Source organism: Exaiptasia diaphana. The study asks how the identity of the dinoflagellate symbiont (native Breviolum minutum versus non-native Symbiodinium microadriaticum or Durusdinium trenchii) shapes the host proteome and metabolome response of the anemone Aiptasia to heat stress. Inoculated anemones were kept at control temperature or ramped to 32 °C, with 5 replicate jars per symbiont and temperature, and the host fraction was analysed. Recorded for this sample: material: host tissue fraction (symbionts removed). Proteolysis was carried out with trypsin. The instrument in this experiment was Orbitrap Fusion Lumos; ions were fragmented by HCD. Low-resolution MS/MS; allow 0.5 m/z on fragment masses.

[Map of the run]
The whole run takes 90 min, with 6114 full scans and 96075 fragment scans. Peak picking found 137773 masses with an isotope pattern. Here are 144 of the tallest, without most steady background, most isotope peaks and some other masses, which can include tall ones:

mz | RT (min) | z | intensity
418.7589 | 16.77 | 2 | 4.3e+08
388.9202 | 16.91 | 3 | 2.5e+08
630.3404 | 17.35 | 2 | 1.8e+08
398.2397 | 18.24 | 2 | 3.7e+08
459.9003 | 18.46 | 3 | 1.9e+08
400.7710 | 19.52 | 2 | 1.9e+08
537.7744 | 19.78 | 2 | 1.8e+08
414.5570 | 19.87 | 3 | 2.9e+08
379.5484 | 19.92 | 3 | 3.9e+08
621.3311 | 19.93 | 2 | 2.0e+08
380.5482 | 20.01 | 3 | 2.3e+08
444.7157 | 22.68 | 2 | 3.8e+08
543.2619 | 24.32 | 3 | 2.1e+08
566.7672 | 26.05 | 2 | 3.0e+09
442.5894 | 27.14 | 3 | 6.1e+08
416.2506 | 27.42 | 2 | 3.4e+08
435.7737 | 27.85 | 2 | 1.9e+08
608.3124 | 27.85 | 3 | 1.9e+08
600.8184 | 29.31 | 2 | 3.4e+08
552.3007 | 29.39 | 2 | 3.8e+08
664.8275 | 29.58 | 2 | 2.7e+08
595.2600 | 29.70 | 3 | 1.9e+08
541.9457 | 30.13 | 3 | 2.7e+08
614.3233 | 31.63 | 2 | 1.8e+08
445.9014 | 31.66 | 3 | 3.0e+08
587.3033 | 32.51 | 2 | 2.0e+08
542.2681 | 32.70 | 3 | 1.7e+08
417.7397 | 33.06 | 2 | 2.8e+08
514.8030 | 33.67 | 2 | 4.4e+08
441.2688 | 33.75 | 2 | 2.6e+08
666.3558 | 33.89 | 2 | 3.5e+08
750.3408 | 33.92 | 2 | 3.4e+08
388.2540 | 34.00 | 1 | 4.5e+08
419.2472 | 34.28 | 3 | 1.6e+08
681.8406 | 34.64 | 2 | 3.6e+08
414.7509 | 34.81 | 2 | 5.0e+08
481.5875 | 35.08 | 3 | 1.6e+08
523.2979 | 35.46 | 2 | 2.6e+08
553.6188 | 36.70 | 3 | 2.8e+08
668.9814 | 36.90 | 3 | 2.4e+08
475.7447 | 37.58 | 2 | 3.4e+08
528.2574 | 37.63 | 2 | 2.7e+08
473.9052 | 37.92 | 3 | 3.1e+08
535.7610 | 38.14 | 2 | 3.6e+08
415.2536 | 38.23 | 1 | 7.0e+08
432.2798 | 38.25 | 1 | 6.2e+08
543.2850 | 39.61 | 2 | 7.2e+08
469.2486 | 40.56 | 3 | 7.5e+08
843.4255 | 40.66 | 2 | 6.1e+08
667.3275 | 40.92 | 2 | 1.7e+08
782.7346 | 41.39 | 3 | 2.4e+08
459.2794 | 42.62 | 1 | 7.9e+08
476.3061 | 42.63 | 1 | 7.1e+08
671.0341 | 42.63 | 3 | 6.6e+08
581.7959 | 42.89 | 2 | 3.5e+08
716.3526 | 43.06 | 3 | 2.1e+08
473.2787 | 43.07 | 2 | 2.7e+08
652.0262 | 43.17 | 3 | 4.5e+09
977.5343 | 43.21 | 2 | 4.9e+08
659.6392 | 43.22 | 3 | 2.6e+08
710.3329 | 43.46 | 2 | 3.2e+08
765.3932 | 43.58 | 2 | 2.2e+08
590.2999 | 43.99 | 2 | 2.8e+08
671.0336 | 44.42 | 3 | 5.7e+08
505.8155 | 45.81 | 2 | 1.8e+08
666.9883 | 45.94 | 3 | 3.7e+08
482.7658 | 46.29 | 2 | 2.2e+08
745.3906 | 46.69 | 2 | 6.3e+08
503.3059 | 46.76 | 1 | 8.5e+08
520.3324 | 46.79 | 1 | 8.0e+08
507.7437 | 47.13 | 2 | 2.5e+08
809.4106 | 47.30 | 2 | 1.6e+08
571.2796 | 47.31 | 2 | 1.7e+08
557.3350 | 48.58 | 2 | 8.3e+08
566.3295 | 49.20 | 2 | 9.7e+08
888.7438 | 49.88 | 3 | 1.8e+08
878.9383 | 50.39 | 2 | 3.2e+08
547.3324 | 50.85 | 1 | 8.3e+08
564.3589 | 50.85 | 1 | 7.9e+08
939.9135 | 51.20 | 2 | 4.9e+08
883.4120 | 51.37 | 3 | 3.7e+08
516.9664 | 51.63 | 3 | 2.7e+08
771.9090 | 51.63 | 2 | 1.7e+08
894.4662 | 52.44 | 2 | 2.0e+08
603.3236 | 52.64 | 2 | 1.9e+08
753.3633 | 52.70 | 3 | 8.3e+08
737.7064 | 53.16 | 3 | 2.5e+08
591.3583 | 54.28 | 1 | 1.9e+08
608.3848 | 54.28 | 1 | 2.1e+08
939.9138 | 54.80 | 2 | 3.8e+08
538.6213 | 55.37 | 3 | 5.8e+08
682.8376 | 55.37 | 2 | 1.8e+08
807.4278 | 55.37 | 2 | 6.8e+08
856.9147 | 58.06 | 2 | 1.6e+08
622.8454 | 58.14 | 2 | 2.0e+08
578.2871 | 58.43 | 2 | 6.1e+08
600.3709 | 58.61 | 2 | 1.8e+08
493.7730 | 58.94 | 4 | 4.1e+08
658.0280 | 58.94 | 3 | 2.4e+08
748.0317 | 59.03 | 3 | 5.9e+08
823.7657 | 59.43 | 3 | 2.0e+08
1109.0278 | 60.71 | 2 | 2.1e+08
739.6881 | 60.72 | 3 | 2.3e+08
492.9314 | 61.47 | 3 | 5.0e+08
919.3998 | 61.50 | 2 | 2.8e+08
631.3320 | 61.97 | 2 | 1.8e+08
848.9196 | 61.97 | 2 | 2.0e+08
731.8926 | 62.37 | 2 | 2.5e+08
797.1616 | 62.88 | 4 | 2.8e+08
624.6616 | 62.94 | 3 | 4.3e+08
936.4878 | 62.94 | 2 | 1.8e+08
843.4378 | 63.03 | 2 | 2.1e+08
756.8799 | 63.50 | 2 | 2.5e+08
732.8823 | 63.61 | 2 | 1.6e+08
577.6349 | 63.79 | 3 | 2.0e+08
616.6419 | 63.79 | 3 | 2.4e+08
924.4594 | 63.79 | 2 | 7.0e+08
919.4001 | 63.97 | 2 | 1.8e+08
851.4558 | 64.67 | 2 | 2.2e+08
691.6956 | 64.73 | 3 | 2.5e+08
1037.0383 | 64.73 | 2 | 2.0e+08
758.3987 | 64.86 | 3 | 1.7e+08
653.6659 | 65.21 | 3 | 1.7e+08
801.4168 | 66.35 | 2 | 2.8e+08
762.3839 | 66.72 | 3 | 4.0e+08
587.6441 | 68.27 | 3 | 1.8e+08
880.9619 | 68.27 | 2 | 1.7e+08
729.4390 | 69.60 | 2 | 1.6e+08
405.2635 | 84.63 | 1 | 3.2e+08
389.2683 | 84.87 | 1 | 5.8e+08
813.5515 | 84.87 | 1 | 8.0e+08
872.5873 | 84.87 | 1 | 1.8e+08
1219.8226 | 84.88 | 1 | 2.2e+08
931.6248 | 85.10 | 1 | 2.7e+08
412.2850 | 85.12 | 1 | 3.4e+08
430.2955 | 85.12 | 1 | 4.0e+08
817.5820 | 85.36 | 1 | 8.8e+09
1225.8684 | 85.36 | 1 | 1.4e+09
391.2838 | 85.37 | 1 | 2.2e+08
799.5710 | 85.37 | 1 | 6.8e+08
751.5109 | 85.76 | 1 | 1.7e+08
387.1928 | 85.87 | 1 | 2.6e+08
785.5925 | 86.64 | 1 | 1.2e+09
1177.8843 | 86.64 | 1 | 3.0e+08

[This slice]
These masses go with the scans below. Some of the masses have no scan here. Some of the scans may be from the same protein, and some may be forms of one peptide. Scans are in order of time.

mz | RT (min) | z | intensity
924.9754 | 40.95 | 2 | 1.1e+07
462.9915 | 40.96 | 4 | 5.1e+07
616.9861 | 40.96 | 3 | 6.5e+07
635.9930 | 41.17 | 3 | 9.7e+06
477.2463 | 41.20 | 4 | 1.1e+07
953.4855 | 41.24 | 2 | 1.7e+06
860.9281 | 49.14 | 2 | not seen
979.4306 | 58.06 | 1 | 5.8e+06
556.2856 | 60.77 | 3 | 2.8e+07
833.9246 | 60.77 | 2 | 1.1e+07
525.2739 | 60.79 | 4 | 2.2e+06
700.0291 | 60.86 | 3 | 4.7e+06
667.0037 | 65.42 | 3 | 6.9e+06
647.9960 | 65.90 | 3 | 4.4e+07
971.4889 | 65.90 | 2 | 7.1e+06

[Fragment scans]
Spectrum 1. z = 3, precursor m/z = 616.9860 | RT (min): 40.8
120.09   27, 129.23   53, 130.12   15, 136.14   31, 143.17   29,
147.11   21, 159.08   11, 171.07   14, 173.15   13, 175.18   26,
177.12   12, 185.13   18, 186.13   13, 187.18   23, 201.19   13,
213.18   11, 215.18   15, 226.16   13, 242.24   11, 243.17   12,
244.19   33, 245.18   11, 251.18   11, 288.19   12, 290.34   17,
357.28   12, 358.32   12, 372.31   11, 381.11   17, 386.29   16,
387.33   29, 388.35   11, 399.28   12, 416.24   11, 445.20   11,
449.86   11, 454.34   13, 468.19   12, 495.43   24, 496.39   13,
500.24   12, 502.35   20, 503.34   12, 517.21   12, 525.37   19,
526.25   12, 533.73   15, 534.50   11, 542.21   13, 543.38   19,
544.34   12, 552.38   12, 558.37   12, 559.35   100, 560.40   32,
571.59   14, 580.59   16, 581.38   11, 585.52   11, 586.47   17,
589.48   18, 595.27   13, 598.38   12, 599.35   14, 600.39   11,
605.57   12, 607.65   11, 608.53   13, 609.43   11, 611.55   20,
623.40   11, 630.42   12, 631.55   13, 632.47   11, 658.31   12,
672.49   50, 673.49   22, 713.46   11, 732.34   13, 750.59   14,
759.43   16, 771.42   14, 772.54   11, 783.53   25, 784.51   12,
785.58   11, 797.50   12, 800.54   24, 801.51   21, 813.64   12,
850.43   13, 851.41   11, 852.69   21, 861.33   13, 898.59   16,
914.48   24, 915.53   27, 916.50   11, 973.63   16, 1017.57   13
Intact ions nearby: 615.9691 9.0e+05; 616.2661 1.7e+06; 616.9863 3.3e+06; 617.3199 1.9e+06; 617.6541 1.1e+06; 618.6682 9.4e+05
Likeliest peptide: KGDNKIDYDQIGDVLR
ID confidence: 0.99
Fragment annotation: y1 175.18, y2 288.19, y3 387.33, y4 502.35, y5 559.35, y6 672.49, y7 800.54, y8 915.53, b5 543.38, b7 771.42, b7^2 386.29, b10^2 589.48, y7-NH3 783.53, b5-H2O or b9^2 525.37, imm Y 136.14, y5 isotope 560.40, y6 isotope 673.49, y7-NH3 isotope 784.51, y8 isotope 916.50

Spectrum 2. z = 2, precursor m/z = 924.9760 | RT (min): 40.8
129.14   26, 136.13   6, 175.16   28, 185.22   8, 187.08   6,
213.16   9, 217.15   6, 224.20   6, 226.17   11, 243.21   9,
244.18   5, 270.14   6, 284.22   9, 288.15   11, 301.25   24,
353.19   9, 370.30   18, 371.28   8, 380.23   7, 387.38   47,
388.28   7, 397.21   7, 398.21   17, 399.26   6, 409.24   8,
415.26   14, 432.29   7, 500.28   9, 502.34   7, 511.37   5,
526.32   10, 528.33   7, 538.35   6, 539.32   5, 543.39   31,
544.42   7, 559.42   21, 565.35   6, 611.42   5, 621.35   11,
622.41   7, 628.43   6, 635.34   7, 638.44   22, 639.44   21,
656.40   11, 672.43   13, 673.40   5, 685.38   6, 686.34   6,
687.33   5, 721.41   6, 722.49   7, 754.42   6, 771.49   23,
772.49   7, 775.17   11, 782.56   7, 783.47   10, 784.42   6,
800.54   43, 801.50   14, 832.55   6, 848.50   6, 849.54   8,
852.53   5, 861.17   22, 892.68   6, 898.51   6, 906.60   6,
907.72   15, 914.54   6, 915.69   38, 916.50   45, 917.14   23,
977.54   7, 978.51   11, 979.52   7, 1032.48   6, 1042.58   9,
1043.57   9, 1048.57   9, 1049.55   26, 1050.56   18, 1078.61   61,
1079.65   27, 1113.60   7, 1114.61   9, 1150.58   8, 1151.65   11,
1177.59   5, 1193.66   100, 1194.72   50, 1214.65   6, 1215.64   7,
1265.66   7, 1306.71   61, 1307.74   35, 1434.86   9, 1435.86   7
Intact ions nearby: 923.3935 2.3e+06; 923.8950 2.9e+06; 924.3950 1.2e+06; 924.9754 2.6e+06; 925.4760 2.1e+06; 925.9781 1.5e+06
The same neutral mass as scan 1, at another charge and at about the same time. Shared peaks include that scan's y1, y2, y3, y4, y5, y6, y7 and y8.
Likeliest peptide: KGDNKIDYDQIGDVLR
ID confidence: 0.99
Fragment annotation: y1 175.16, y2 288.15, y3 387.38, y4 502.34, y5 559.42, y6 672.43, y7 800.54, y8 915.69, y9 1078.61, y10 1193.66, y11 1306.71, y12 1434.86, y13^2 775.17, y14^2 832.55, y15^2 861.17, b3 301.25, b4 415.26, b5 543.39, b6 656.40, b7 771.49, b9 1049.55, b10 1177.59, y3-NH3 370.30, y7-H2O 782.56, y7-NH3 783.47, y8-NH3 898.51, b3-NH3 284.22, b4-H2O 397.21, b4-NH3 398.21, b5-NH3 526.32, b6-H2O 638.44, b7-NH3 754.42, b9-NH3 1032.48, a6 628.43, a8 906.60, imm Y 136.13, y3 isotope 388.28, b5 isotope 544.42, y6 isotope 673.40, b7 isotope 772.49, y7-NH3 isotope 784.42, y7 isotope 801.50, b9 isotope 1050.56, y9 isotope 1079.65, y10 isotope 1194.72, y11 isotope 1307.74, y12 isotope 1435.86

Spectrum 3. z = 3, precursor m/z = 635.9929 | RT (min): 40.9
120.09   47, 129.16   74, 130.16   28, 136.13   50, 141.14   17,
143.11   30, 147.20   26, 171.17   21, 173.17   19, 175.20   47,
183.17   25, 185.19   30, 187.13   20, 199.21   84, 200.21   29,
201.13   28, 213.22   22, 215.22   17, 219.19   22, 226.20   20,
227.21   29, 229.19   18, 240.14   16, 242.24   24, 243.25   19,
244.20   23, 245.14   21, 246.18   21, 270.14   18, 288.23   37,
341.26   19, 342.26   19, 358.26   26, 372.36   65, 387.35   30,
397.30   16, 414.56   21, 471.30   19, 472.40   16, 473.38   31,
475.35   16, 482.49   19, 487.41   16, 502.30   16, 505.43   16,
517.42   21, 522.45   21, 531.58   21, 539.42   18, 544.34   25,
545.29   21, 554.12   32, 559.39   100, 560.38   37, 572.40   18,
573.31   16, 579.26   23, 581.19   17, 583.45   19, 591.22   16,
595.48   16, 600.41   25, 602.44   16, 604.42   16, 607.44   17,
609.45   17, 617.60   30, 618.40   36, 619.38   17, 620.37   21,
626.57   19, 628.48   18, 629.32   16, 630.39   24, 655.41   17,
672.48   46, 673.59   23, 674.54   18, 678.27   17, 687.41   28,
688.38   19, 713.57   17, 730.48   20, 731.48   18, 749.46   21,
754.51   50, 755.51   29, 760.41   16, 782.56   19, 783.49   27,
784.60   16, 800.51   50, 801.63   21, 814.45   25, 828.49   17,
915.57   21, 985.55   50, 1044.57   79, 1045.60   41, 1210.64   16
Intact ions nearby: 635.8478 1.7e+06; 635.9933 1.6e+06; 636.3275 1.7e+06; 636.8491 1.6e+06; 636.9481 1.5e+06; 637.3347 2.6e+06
Relative to scan 2, this peptide measures about 57.02 Da heavier. Recurring here: that scan's y1, y2, y3, y4, y5, y6, y7 and y8. Moved by the same mass: that scan's b3 to 358.26, b5 to 600.41, b7 to 828.49.
Likeliest peptide: [Carbamidomethyl]-KGDNKIDYDQIGDVLR
ID confidence: 0.65
Not ruled out: KGD[Carbamidomethyl]NKIDYDQIGDVLR (0.10)
The doubt is over which residue is modified.
Fragment annotation for the leading candidate: y1 175.20, y2 288.23, y3 387.35, y4 502.30, y5 559.39, y6 672.48, y7 800.51, y8 915.57, b3 358.26, b5 600.41, b7 828.49, b9^2 554.12, b13^2 760.41, y6-NH3 655.41, y7-NH3 783.49, b2-NH3 226.20, b8-H2O^2 487.41, a2 215.22, prec-H2O^3 630.39, imm Y 136.13, y5 isotope 560.38, y6 isotope 673.59, y7-NH3 isotope 784.60, y7 isotope 801.63

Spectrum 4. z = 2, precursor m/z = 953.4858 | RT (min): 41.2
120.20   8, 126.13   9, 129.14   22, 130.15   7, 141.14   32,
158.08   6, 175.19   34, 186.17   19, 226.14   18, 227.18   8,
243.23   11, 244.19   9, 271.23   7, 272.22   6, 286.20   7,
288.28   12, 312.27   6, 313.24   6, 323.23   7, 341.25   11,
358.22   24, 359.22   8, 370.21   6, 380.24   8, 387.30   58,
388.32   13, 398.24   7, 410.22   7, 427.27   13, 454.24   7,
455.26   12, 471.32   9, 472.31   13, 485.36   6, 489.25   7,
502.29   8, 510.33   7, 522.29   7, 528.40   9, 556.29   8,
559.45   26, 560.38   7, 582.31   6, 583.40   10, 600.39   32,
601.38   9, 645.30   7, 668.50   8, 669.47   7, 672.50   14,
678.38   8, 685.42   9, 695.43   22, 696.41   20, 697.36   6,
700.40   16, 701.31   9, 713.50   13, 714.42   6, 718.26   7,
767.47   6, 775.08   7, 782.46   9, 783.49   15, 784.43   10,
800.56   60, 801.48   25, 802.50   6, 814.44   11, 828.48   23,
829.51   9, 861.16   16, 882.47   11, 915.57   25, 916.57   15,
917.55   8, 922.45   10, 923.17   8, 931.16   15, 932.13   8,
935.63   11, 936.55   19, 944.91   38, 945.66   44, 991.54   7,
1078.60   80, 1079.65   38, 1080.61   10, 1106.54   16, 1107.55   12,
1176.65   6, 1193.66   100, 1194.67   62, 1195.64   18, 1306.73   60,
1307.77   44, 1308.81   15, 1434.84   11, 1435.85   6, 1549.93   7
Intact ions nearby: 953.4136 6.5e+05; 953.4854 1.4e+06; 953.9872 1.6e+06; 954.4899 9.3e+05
Compared with scan 2, this peptide measures about 57.02 Da heavier. Recurring here: that scan's y7, y8, y9, y10, y11, y12, y13^2 and y15^2. Shifted by that mass: that scan's b3 to 358.22, b4 to 472.31, b5 to 600.39, b6 to 713.50, b7 to 828.48.
Likeliest peptide: [Carbamidomethyl]-KGDNKIDYDQIGDVLR
ID confidence: 0.90
Fragment annotation: y1 175.19, y2 288.28, y3 387.30, y4 502.29, y5 559.45, y6 672.50, y7 800.56, y8 915.57, y9 1078.60, y10 1193.66, y11 1306.73, y12 1434.84, y13^2 775.08, y15^2 861.16, b1 186.17, b2 243.23, b3 358.22, b4 472.31, b5 600.39, b6 713.50, b7 828.48, b8 991.54, b9 1106.54, y2-NH3 271.23, y3-NH3 370.21, y4-NH3 485.36, y7-H2O 782.46, y7-NH3 783.49, y10-NH3 1176.65, b2-NH3 226.14, b3-NH3 341.25, b4-H2O 454.24, b4-NH3 455.26, b5-H2O 582.31, b5-NH3 583.40, b6-H2O 695.43, a6 685.42, prec-H2O^2 944.91, b3 isotope 359.22, y3 isotope 388.32, y5 isotope 560.38, b5 isotope 601.38, b6 isotope 714.42, y7 isotope 801.48, b7 isotope 829.51, y8 isotope 916.57, y9 isotope 1079.65, b9 isotope 1107.55, y10 isotope 1194.67, y11 isotope 1307.77, y12 isotope 1435.85

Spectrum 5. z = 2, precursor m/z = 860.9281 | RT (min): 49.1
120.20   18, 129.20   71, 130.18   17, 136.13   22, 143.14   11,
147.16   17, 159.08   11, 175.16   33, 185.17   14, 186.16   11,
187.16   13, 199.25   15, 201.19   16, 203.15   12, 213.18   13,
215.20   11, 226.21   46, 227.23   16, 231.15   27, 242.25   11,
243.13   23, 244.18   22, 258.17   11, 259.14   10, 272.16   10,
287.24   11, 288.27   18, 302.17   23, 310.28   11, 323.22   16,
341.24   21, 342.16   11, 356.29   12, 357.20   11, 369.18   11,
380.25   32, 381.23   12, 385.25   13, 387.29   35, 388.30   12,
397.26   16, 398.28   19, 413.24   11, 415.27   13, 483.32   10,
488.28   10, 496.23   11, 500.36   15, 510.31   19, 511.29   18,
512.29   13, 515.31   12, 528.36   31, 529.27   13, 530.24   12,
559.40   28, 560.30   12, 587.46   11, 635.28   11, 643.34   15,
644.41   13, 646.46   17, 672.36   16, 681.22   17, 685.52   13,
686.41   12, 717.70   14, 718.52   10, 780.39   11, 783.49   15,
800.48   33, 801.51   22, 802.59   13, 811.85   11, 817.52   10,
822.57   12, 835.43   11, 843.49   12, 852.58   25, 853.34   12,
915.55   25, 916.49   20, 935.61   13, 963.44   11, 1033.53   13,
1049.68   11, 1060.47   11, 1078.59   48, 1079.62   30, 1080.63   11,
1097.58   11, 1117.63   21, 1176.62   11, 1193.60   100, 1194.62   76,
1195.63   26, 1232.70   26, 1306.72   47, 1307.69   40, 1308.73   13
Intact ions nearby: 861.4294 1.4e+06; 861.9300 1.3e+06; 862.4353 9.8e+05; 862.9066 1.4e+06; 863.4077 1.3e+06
Against scan 1, this peptide measures about 128.09 Da lighter. Recurring here: that scan's y1, y2, y3, y5, y6, y7 and y8. Moved by the same mass: that scan's b5 to 415.27 (b4 here), b7 to 643.34 (b6 here).
Likeliest peptide: GDNKIDYDQIGDVLR
ID confidence: 0.99
Fragment annotation: y1 175.16, y2 288.27, y3 387.29, y5 559.40, y6 672.36, y7 800.48, y8 915.55, y9 1078.59, y10 1193.60, y11 1306.72, b3 287.24, b4 415.27, b5 528.36, b6 643.34, y7-NH3 783.49, y10-NH3 1176.62, b4-H2O 397.26, b4-NH3 398.28, b5-H2O 510.31, a5 500.36, imm Y 136.13, y3 isotope 388.30, b5 isotope 529.27, y5 isotope 560.30, y7 isotope 801.51, y9 isotope 1079.62, y10 isotope 1194.62, y11 isotope 1307.69

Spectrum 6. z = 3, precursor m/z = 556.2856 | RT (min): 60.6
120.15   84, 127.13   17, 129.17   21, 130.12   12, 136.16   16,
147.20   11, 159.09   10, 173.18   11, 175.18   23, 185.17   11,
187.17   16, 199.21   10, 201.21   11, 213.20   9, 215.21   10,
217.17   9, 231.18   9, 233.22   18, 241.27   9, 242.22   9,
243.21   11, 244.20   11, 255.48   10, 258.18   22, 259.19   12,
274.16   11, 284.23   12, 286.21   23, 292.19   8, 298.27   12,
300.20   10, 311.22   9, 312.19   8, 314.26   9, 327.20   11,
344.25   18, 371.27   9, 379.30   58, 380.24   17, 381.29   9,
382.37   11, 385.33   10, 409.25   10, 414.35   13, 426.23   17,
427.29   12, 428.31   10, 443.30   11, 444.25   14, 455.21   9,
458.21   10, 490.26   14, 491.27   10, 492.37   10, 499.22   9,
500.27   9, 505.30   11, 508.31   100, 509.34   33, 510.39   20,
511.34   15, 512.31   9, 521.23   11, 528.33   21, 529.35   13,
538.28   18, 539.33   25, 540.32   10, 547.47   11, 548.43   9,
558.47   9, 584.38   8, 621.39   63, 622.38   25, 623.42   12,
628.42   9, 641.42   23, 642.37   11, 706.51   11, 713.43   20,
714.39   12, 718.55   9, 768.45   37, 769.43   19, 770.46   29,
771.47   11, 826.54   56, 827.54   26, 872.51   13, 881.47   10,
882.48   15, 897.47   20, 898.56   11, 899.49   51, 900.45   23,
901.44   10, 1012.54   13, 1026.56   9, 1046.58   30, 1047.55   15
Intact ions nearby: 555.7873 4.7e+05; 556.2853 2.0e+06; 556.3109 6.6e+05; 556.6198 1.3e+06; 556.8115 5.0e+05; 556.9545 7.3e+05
Likeliest peptide: KTNPSLEEFIEGFR
ID confidence: 0.99
Fragment annotation: y1 175.18, y3 379.30, y4 508.31, y5 621.39, y6 768.45, y7 897.47, y8 1026.56, b3 344.25, b5 528.33, b6 641.42, b7 770.46, b8 899.49, b9 1046.58, y4-H2O 490.26, b2-NH3 213.20, b3-NH3 327.20, imm F 120.15, y3 isotope 380.24, y4 isotope 509.34, y5 isotope 622.38, b6 isotope 642.37, y6 isotope 769.43, b7 isotope 771.47, y7 isotope 898.56, b8 isotope 900.45, b9 isotope 1047.55

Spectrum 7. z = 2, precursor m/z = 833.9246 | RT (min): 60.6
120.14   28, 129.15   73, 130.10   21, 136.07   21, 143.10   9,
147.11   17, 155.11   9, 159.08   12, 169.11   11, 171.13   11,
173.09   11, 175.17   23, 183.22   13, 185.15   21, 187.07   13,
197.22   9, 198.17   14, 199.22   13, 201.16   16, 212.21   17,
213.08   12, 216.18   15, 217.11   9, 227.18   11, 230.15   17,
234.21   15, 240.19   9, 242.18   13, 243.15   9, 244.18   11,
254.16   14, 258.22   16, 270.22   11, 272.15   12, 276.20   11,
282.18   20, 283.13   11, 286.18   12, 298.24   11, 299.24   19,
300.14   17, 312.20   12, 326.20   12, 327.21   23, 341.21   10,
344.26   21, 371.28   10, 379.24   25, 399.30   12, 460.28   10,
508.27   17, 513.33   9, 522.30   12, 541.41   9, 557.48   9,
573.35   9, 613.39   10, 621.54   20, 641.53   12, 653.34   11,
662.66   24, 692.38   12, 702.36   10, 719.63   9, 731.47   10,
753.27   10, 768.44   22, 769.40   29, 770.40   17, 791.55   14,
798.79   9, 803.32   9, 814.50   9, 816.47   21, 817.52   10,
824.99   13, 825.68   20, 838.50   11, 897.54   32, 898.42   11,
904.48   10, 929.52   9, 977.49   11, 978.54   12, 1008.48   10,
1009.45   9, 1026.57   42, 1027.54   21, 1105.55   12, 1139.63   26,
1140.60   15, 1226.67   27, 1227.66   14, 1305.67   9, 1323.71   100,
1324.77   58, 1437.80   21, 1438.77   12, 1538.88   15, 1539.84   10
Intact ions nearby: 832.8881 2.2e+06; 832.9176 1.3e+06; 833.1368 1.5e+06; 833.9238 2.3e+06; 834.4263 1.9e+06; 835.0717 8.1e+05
The same neutral mass as scan 6, at another charge and at about the same time. The peaks in common include scan 6's b6, y1, y3, y4, y5, y6, y7 and y8.
Likeliest peptide: KTNPSLEEFIEGFR
ID confidence: 0.99
Fragment annotation: y1 175.17, y3 379.24, y4 508.27, y5 621.54, y6 768.44, y7 897.54, y8 1026.57, y9 1139.63, y10 1226.67, y11 1323.71, y12 1437.80, y12^2 719.63, y13 1538.88, b2 230.15, b3 344.26, b6 641.53, y11-H2O 1305.67, b2-H2O 212.21, b3-H2O 326.20, b3-NH3 327.21, a6 613.39, prec-H2O^2 824.99, imm F 120.14, y7 isotope 898.42, y8 isotope 1027.54, y9 isotope 1140.60, y10 isotope 1227.66, y11 isotope 1324.77, y12 isotope 1438.77, y13 isotope 1539.84

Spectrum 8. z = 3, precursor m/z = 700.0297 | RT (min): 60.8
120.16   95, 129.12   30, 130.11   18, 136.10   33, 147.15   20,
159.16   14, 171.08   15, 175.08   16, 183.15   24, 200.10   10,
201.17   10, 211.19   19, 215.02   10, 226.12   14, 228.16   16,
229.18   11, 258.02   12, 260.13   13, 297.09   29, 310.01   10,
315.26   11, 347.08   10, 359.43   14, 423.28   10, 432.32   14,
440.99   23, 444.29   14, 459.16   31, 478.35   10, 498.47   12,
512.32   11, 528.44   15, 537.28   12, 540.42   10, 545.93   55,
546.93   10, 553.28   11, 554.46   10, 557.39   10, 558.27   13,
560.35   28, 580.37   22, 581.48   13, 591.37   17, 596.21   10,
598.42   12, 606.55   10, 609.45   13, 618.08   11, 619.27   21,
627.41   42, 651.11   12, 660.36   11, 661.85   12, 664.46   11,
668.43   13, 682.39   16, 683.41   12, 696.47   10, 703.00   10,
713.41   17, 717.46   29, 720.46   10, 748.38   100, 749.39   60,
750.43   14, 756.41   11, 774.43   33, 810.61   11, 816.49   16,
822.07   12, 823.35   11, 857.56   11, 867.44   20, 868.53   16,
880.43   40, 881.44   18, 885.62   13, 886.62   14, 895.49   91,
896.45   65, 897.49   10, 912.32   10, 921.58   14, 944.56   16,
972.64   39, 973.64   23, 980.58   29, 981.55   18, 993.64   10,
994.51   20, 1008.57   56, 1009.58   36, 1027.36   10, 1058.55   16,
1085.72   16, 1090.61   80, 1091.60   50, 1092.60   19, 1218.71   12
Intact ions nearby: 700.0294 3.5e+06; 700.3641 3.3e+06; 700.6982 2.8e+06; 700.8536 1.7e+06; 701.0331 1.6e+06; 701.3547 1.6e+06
Likeliest peptide: RVSFEEFLPIYHSAFQK
ID confidence: 0.99
Fragment annotation: y1 147.15, y5 580.37, y6 717.46, y6^2 359.43, y7 880.43, y8 993.64, y9 1090.61, y9^2 545.93, b5 619.27, b6 748.38, b7 895.49, b8 1008.57, b9^2 553.28, b10 1218.71, a3 315.26, a5 591.37, a6 720.46, a7 867.44, imm F 120.16, imm Y 136.10, b6 isotope 749.39, y7 isotope 881.44, b7 isotope 896.45, b8 isotope 1009.58, y9 isotope 1091.60

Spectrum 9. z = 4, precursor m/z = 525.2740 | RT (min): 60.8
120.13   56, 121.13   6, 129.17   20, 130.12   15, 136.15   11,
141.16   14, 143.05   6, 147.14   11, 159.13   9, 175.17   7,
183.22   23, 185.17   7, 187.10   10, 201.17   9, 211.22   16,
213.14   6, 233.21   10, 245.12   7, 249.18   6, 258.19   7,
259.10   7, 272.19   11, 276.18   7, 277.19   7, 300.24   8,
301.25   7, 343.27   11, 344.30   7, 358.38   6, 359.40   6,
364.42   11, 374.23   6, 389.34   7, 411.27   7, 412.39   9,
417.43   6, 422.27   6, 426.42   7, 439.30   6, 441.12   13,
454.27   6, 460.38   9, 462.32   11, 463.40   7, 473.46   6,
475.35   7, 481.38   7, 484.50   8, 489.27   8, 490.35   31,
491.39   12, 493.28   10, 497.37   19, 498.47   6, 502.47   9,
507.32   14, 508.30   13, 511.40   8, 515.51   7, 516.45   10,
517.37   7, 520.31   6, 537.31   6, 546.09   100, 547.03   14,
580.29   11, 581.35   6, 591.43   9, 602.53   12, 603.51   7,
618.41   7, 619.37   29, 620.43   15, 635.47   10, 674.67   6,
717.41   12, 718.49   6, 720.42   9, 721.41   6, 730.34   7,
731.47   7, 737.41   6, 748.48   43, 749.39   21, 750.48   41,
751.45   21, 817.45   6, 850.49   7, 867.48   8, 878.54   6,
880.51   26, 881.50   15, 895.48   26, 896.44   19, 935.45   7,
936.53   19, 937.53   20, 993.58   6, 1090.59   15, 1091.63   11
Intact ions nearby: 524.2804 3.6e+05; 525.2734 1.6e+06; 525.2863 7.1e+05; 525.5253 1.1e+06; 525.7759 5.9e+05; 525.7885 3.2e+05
Same neutral mass as scan 8, at another charge and at about the same time. Recurring here: that scan's b7, y1, y5, y6, y7, y8, y9 and y9^2.
Likeliest peptide: RVSFEEFLPIYHSAFQK
ID confidence: 0.99
Fragment annotation: y1 147.14, y3 422.27, y4 493.28, y5 580.29, y6 717.41, y7 880.51, y8 993.58, y8^2 497.37, y9 1090.59, y9^2 546.09, y9^3 364.42, y10^2 602.53, b3 343.27, b4 490.35, b5 619.37, b6 748.48, b7 895.48, b12^3 507.32, y2-NH3 258.19, y4-H2O 475.35, a4 462.32, a6 720.42, a1 or y1-H2O 129.17, imm F 120.13, imm Y 136.15, b4 isotope 491.39, b5 isotope 620.43, y6 isotope 718.49, b6 isotope 749.39, y7 isotope 881.50, b7 isotope 896.44, y9 isotope 1091.63

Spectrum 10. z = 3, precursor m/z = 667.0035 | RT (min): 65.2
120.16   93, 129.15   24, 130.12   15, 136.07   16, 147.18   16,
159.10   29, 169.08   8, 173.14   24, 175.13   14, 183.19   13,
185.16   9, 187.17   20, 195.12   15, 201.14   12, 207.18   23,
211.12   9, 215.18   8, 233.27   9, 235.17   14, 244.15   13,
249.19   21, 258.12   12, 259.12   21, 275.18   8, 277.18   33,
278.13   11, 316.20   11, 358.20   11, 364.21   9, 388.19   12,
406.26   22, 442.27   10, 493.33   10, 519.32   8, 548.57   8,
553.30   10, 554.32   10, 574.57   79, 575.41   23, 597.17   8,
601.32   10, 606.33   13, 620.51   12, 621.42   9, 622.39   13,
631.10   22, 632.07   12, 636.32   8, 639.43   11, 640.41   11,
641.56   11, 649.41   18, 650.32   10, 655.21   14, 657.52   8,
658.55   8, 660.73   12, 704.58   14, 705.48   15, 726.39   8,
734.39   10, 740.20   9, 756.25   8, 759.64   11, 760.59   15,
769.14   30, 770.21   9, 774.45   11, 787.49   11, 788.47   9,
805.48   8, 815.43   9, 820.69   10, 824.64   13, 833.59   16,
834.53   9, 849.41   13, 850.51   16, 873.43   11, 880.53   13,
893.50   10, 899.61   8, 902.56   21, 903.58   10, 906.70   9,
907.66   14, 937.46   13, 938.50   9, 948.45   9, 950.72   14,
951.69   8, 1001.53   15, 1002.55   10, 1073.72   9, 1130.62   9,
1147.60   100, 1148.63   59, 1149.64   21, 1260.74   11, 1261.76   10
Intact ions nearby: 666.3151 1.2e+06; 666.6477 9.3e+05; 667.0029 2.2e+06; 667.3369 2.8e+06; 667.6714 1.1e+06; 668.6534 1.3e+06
Likeliest peptide: VSFEEFLPIYH[Carbamidomethyl]SAFQK
ID confidence: 0.70
Fragment annotation: y1 147.18, y2 275.18, y4 493.33, y6 774.45, y7 937.46, y9 1147.60, y9^2 574.57, y10 1260.74, y10^2 631.10, y11^2 704.58, y12^2 769.14, y13^2 833.59, y15^2 950.72, b2 187.17, b3-H2O 316.20, imm F 120.16, imm Y 136.07, y7 isotope 938.50, y9 isotope 1148.63, y10 isotope 1261.76

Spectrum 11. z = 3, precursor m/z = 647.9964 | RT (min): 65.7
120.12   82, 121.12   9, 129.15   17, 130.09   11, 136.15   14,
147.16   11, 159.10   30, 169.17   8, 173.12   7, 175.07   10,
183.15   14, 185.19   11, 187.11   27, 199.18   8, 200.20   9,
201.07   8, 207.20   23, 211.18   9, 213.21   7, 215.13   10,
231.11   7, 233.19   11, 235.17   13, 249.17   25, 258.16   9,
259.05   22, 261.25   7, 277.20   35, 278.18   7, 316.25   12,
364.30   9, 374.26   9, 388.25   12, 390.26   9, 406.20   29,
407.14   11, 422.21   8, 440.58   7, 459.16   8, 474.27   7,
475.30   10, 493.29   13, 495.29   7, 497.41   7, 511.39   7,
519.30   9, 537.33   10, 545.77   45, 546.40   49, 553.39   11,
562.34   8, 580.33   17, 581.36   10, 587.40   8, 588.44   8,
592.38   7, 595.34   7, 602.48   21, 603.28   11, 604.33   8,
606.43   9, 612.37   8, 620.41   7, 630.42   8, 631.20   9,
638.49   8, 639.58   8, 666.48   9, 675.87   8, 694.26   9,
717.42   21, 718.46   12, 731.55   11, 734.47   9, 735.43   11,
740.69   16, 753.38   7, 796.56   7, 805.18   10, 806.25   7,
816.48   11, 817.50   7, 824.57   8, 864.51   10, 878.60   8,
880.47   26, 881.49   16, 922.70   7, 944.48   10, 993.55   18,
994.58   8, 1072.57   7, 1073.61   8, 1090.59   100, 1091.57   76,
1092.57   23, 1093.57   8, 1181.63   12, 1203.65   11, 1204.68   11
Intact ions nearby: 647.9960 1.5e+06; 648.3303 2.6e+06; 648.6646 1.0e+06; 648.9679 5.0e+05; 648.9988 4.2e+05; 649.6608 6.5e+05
Compared with scan 9, this peptide measures about 156.10 Da lighter. Shared peaks include that scan's y5, y6, y7, y8, y8^2, y9, y9^2 and y10^2. Shifted by that mass: that scan's b3 to 187.11 (b2 here), b6 to 592.38 (b5 here).
Likeliest peptide: VSFEEFLPIYHSAFQK
ID confidence: 0.99
Fragment annotation: y1 147.16, y3 422.21, y4 493.29, y5 580.33, y6 717.42, y7 880.47, y8 993.55, y8^2 497.41, y9 1090.59, y9^2 545.77, y10 1203.65, y10^2 602.48, y11^2 675.87, y12^2 740.69, y13^2 805.18, y14^2 878.60, b2 187.11, b5 592.38, y1-H2O 129.15, y2-NH3 258.16, y5-H2O 562.34, y9-H2O 1072.57, y9-NH3 1073.61, a2 159.10, b8^2 or y4-H2O 475.30, imm F 120.12, imm Y 136.15, y6 isotope 718.46, y7 isotope 881.49, y8 isotope 994.58, y9 isotope 1091.57

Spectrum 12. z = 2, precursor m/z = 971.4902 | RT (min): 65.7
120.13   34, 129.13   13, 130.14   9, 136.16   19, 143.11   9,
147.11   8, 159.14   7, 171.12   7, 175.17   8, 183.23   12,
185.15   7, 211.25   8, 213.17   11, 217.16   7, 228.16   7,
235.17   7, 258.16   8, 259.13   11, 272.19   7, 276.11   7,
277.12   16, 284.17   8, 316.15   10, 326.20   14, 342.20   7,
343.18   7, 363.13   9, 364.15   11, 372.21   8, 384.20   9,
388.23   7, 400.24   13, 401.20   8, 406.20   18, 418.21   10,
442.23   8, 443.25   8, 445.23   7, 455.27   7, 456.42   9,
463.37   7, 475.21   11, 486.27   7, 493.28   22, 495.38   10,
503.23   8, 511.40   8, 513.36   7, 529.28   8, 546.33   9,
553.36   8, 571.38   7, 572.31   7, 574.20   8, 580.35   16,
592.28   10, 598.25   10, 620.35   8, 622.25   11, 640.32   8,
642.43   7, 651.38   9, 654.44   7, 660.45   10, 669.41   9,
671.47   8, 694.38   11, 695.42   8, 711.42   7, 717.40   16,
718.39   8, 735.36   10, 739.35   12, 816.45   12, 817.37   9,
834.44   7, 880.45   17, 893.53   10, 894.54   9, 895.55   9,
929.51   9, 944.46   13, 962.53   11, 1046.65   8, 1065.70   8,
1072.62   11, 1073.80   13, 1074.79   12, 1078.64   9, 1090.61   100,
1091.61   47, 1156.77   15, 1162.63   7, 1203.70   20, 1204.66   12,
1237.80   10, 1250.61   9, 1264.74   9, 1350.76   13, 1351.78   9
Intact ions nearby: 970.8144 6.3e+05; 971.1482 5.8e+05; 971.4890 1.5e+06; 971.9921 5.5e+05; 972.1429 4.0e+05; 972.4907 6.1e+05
Same neutral mass as scan 11, in a different charge state and at about the same time. Recurring here: that scan's b5, y1, y4, y5, y6, y7, y9 and y10.
Likeliest peptide: VSFEEFLPIYHSAFQK
ID confidence: 0.99
Fragment annotation: y1 147.11, y4 493.28, y5 580.35, y6 717.40, y7 880.45, y9 1090.61, y10 1203.70, y11 1350.76, b4 463.37, b5 592.28, b6 739.35, y1-H2O 129.13, y2-NH3 258.16, y4-H2O 475.21, y9-H2O 1072.62, b3-H2O 316.15, b4-H2O 445.23, b5-H2O 574.20, b7-H2O 834.44, a2 159.14, a6 711.42, prec-H2O^2 962.53, imm F 120.13, imm Y 136.16, y6 isotope 718.39, y9 isotope 1091.61, y10 isotope 1204.66, y11 isotope 1351.78

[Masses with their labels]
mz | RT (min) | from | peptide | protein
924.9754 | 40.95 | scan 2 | KGDNKIDYDQIGDVLR | EF-hand domain-containing protein (A0A913YBM6)
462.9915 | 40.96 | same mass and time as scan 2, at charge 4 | KGDNKIDYDQIGDVLR | EF-hand domain-containing protein (A0A913YBM6)
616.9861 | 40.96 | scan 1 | KGDNKIDYDQIGDVLR | EF-hand domain-containing protein (A0A913YBM6)
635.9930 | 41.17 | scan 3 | [Carbamidomethyl]-KGDNKIDYDQIGDVLR (uncertain) | EF-hand domain-containing protein (A0A913YBM6), if the peptide is right
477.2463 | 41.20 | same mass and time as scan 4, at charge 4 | [Carbamidomethyl]-KGDNKIDYDQIGDVLR | EF-hand domain-containing protein (A0A913YBM6)
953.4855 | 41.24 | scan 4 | [Carbamidomethyl]-KGDNKIDYDQIGDVLR | EF-hand domain-containing protein (A0A913YBM6)
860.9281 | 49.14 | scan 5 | GDNKIDYDQIGDVLR | EF-hand domain-containing protein (A0A913YBM6)
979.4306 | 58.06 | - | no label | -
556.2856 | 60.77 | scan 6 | KTNPSLEEFIEGFR | EF-hand domain-containing protein (A0A913YBM6)
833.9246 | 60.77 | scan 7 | KTNPSLEEFIEGFR | EF-hand domain-containing protein (A0A913YBM6)
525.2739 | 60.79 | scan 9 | RVSFEEFLPIYHSAFQK | EF-hand domain-containing protein (A0A913YBM6)
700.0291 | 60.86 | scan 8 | RVSFEEFLPIYHSAFQK | EF-hand domain-containing protein (A0A913YBM6)
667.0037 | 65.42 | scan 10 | VSFEEFLPIYH[Carbamidomethyl]SAFQK (uncertain) | EF-hand domain-containing protein (A0A913YBM6), if the peptide is right
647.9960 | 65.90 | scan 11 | VSFEEFLPIYHSAFQK | EF-hand domain-containing protein (A0A913YBM6)
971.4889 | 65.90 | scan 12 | VSFEEFLPIYHSAFQK | EF-hand domain-containing protein (A0A913YBM6)

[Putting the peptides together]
- Scans 1, 2, 4, 5, 6, 7, 8, 9, 11 and 12: 5 peptides of EF-hand domain-containing protein (A0A913YBM6). These scans cover residues 48-63 and 85-115 of its 172 residues. Scans 3 and 10 may belong here too.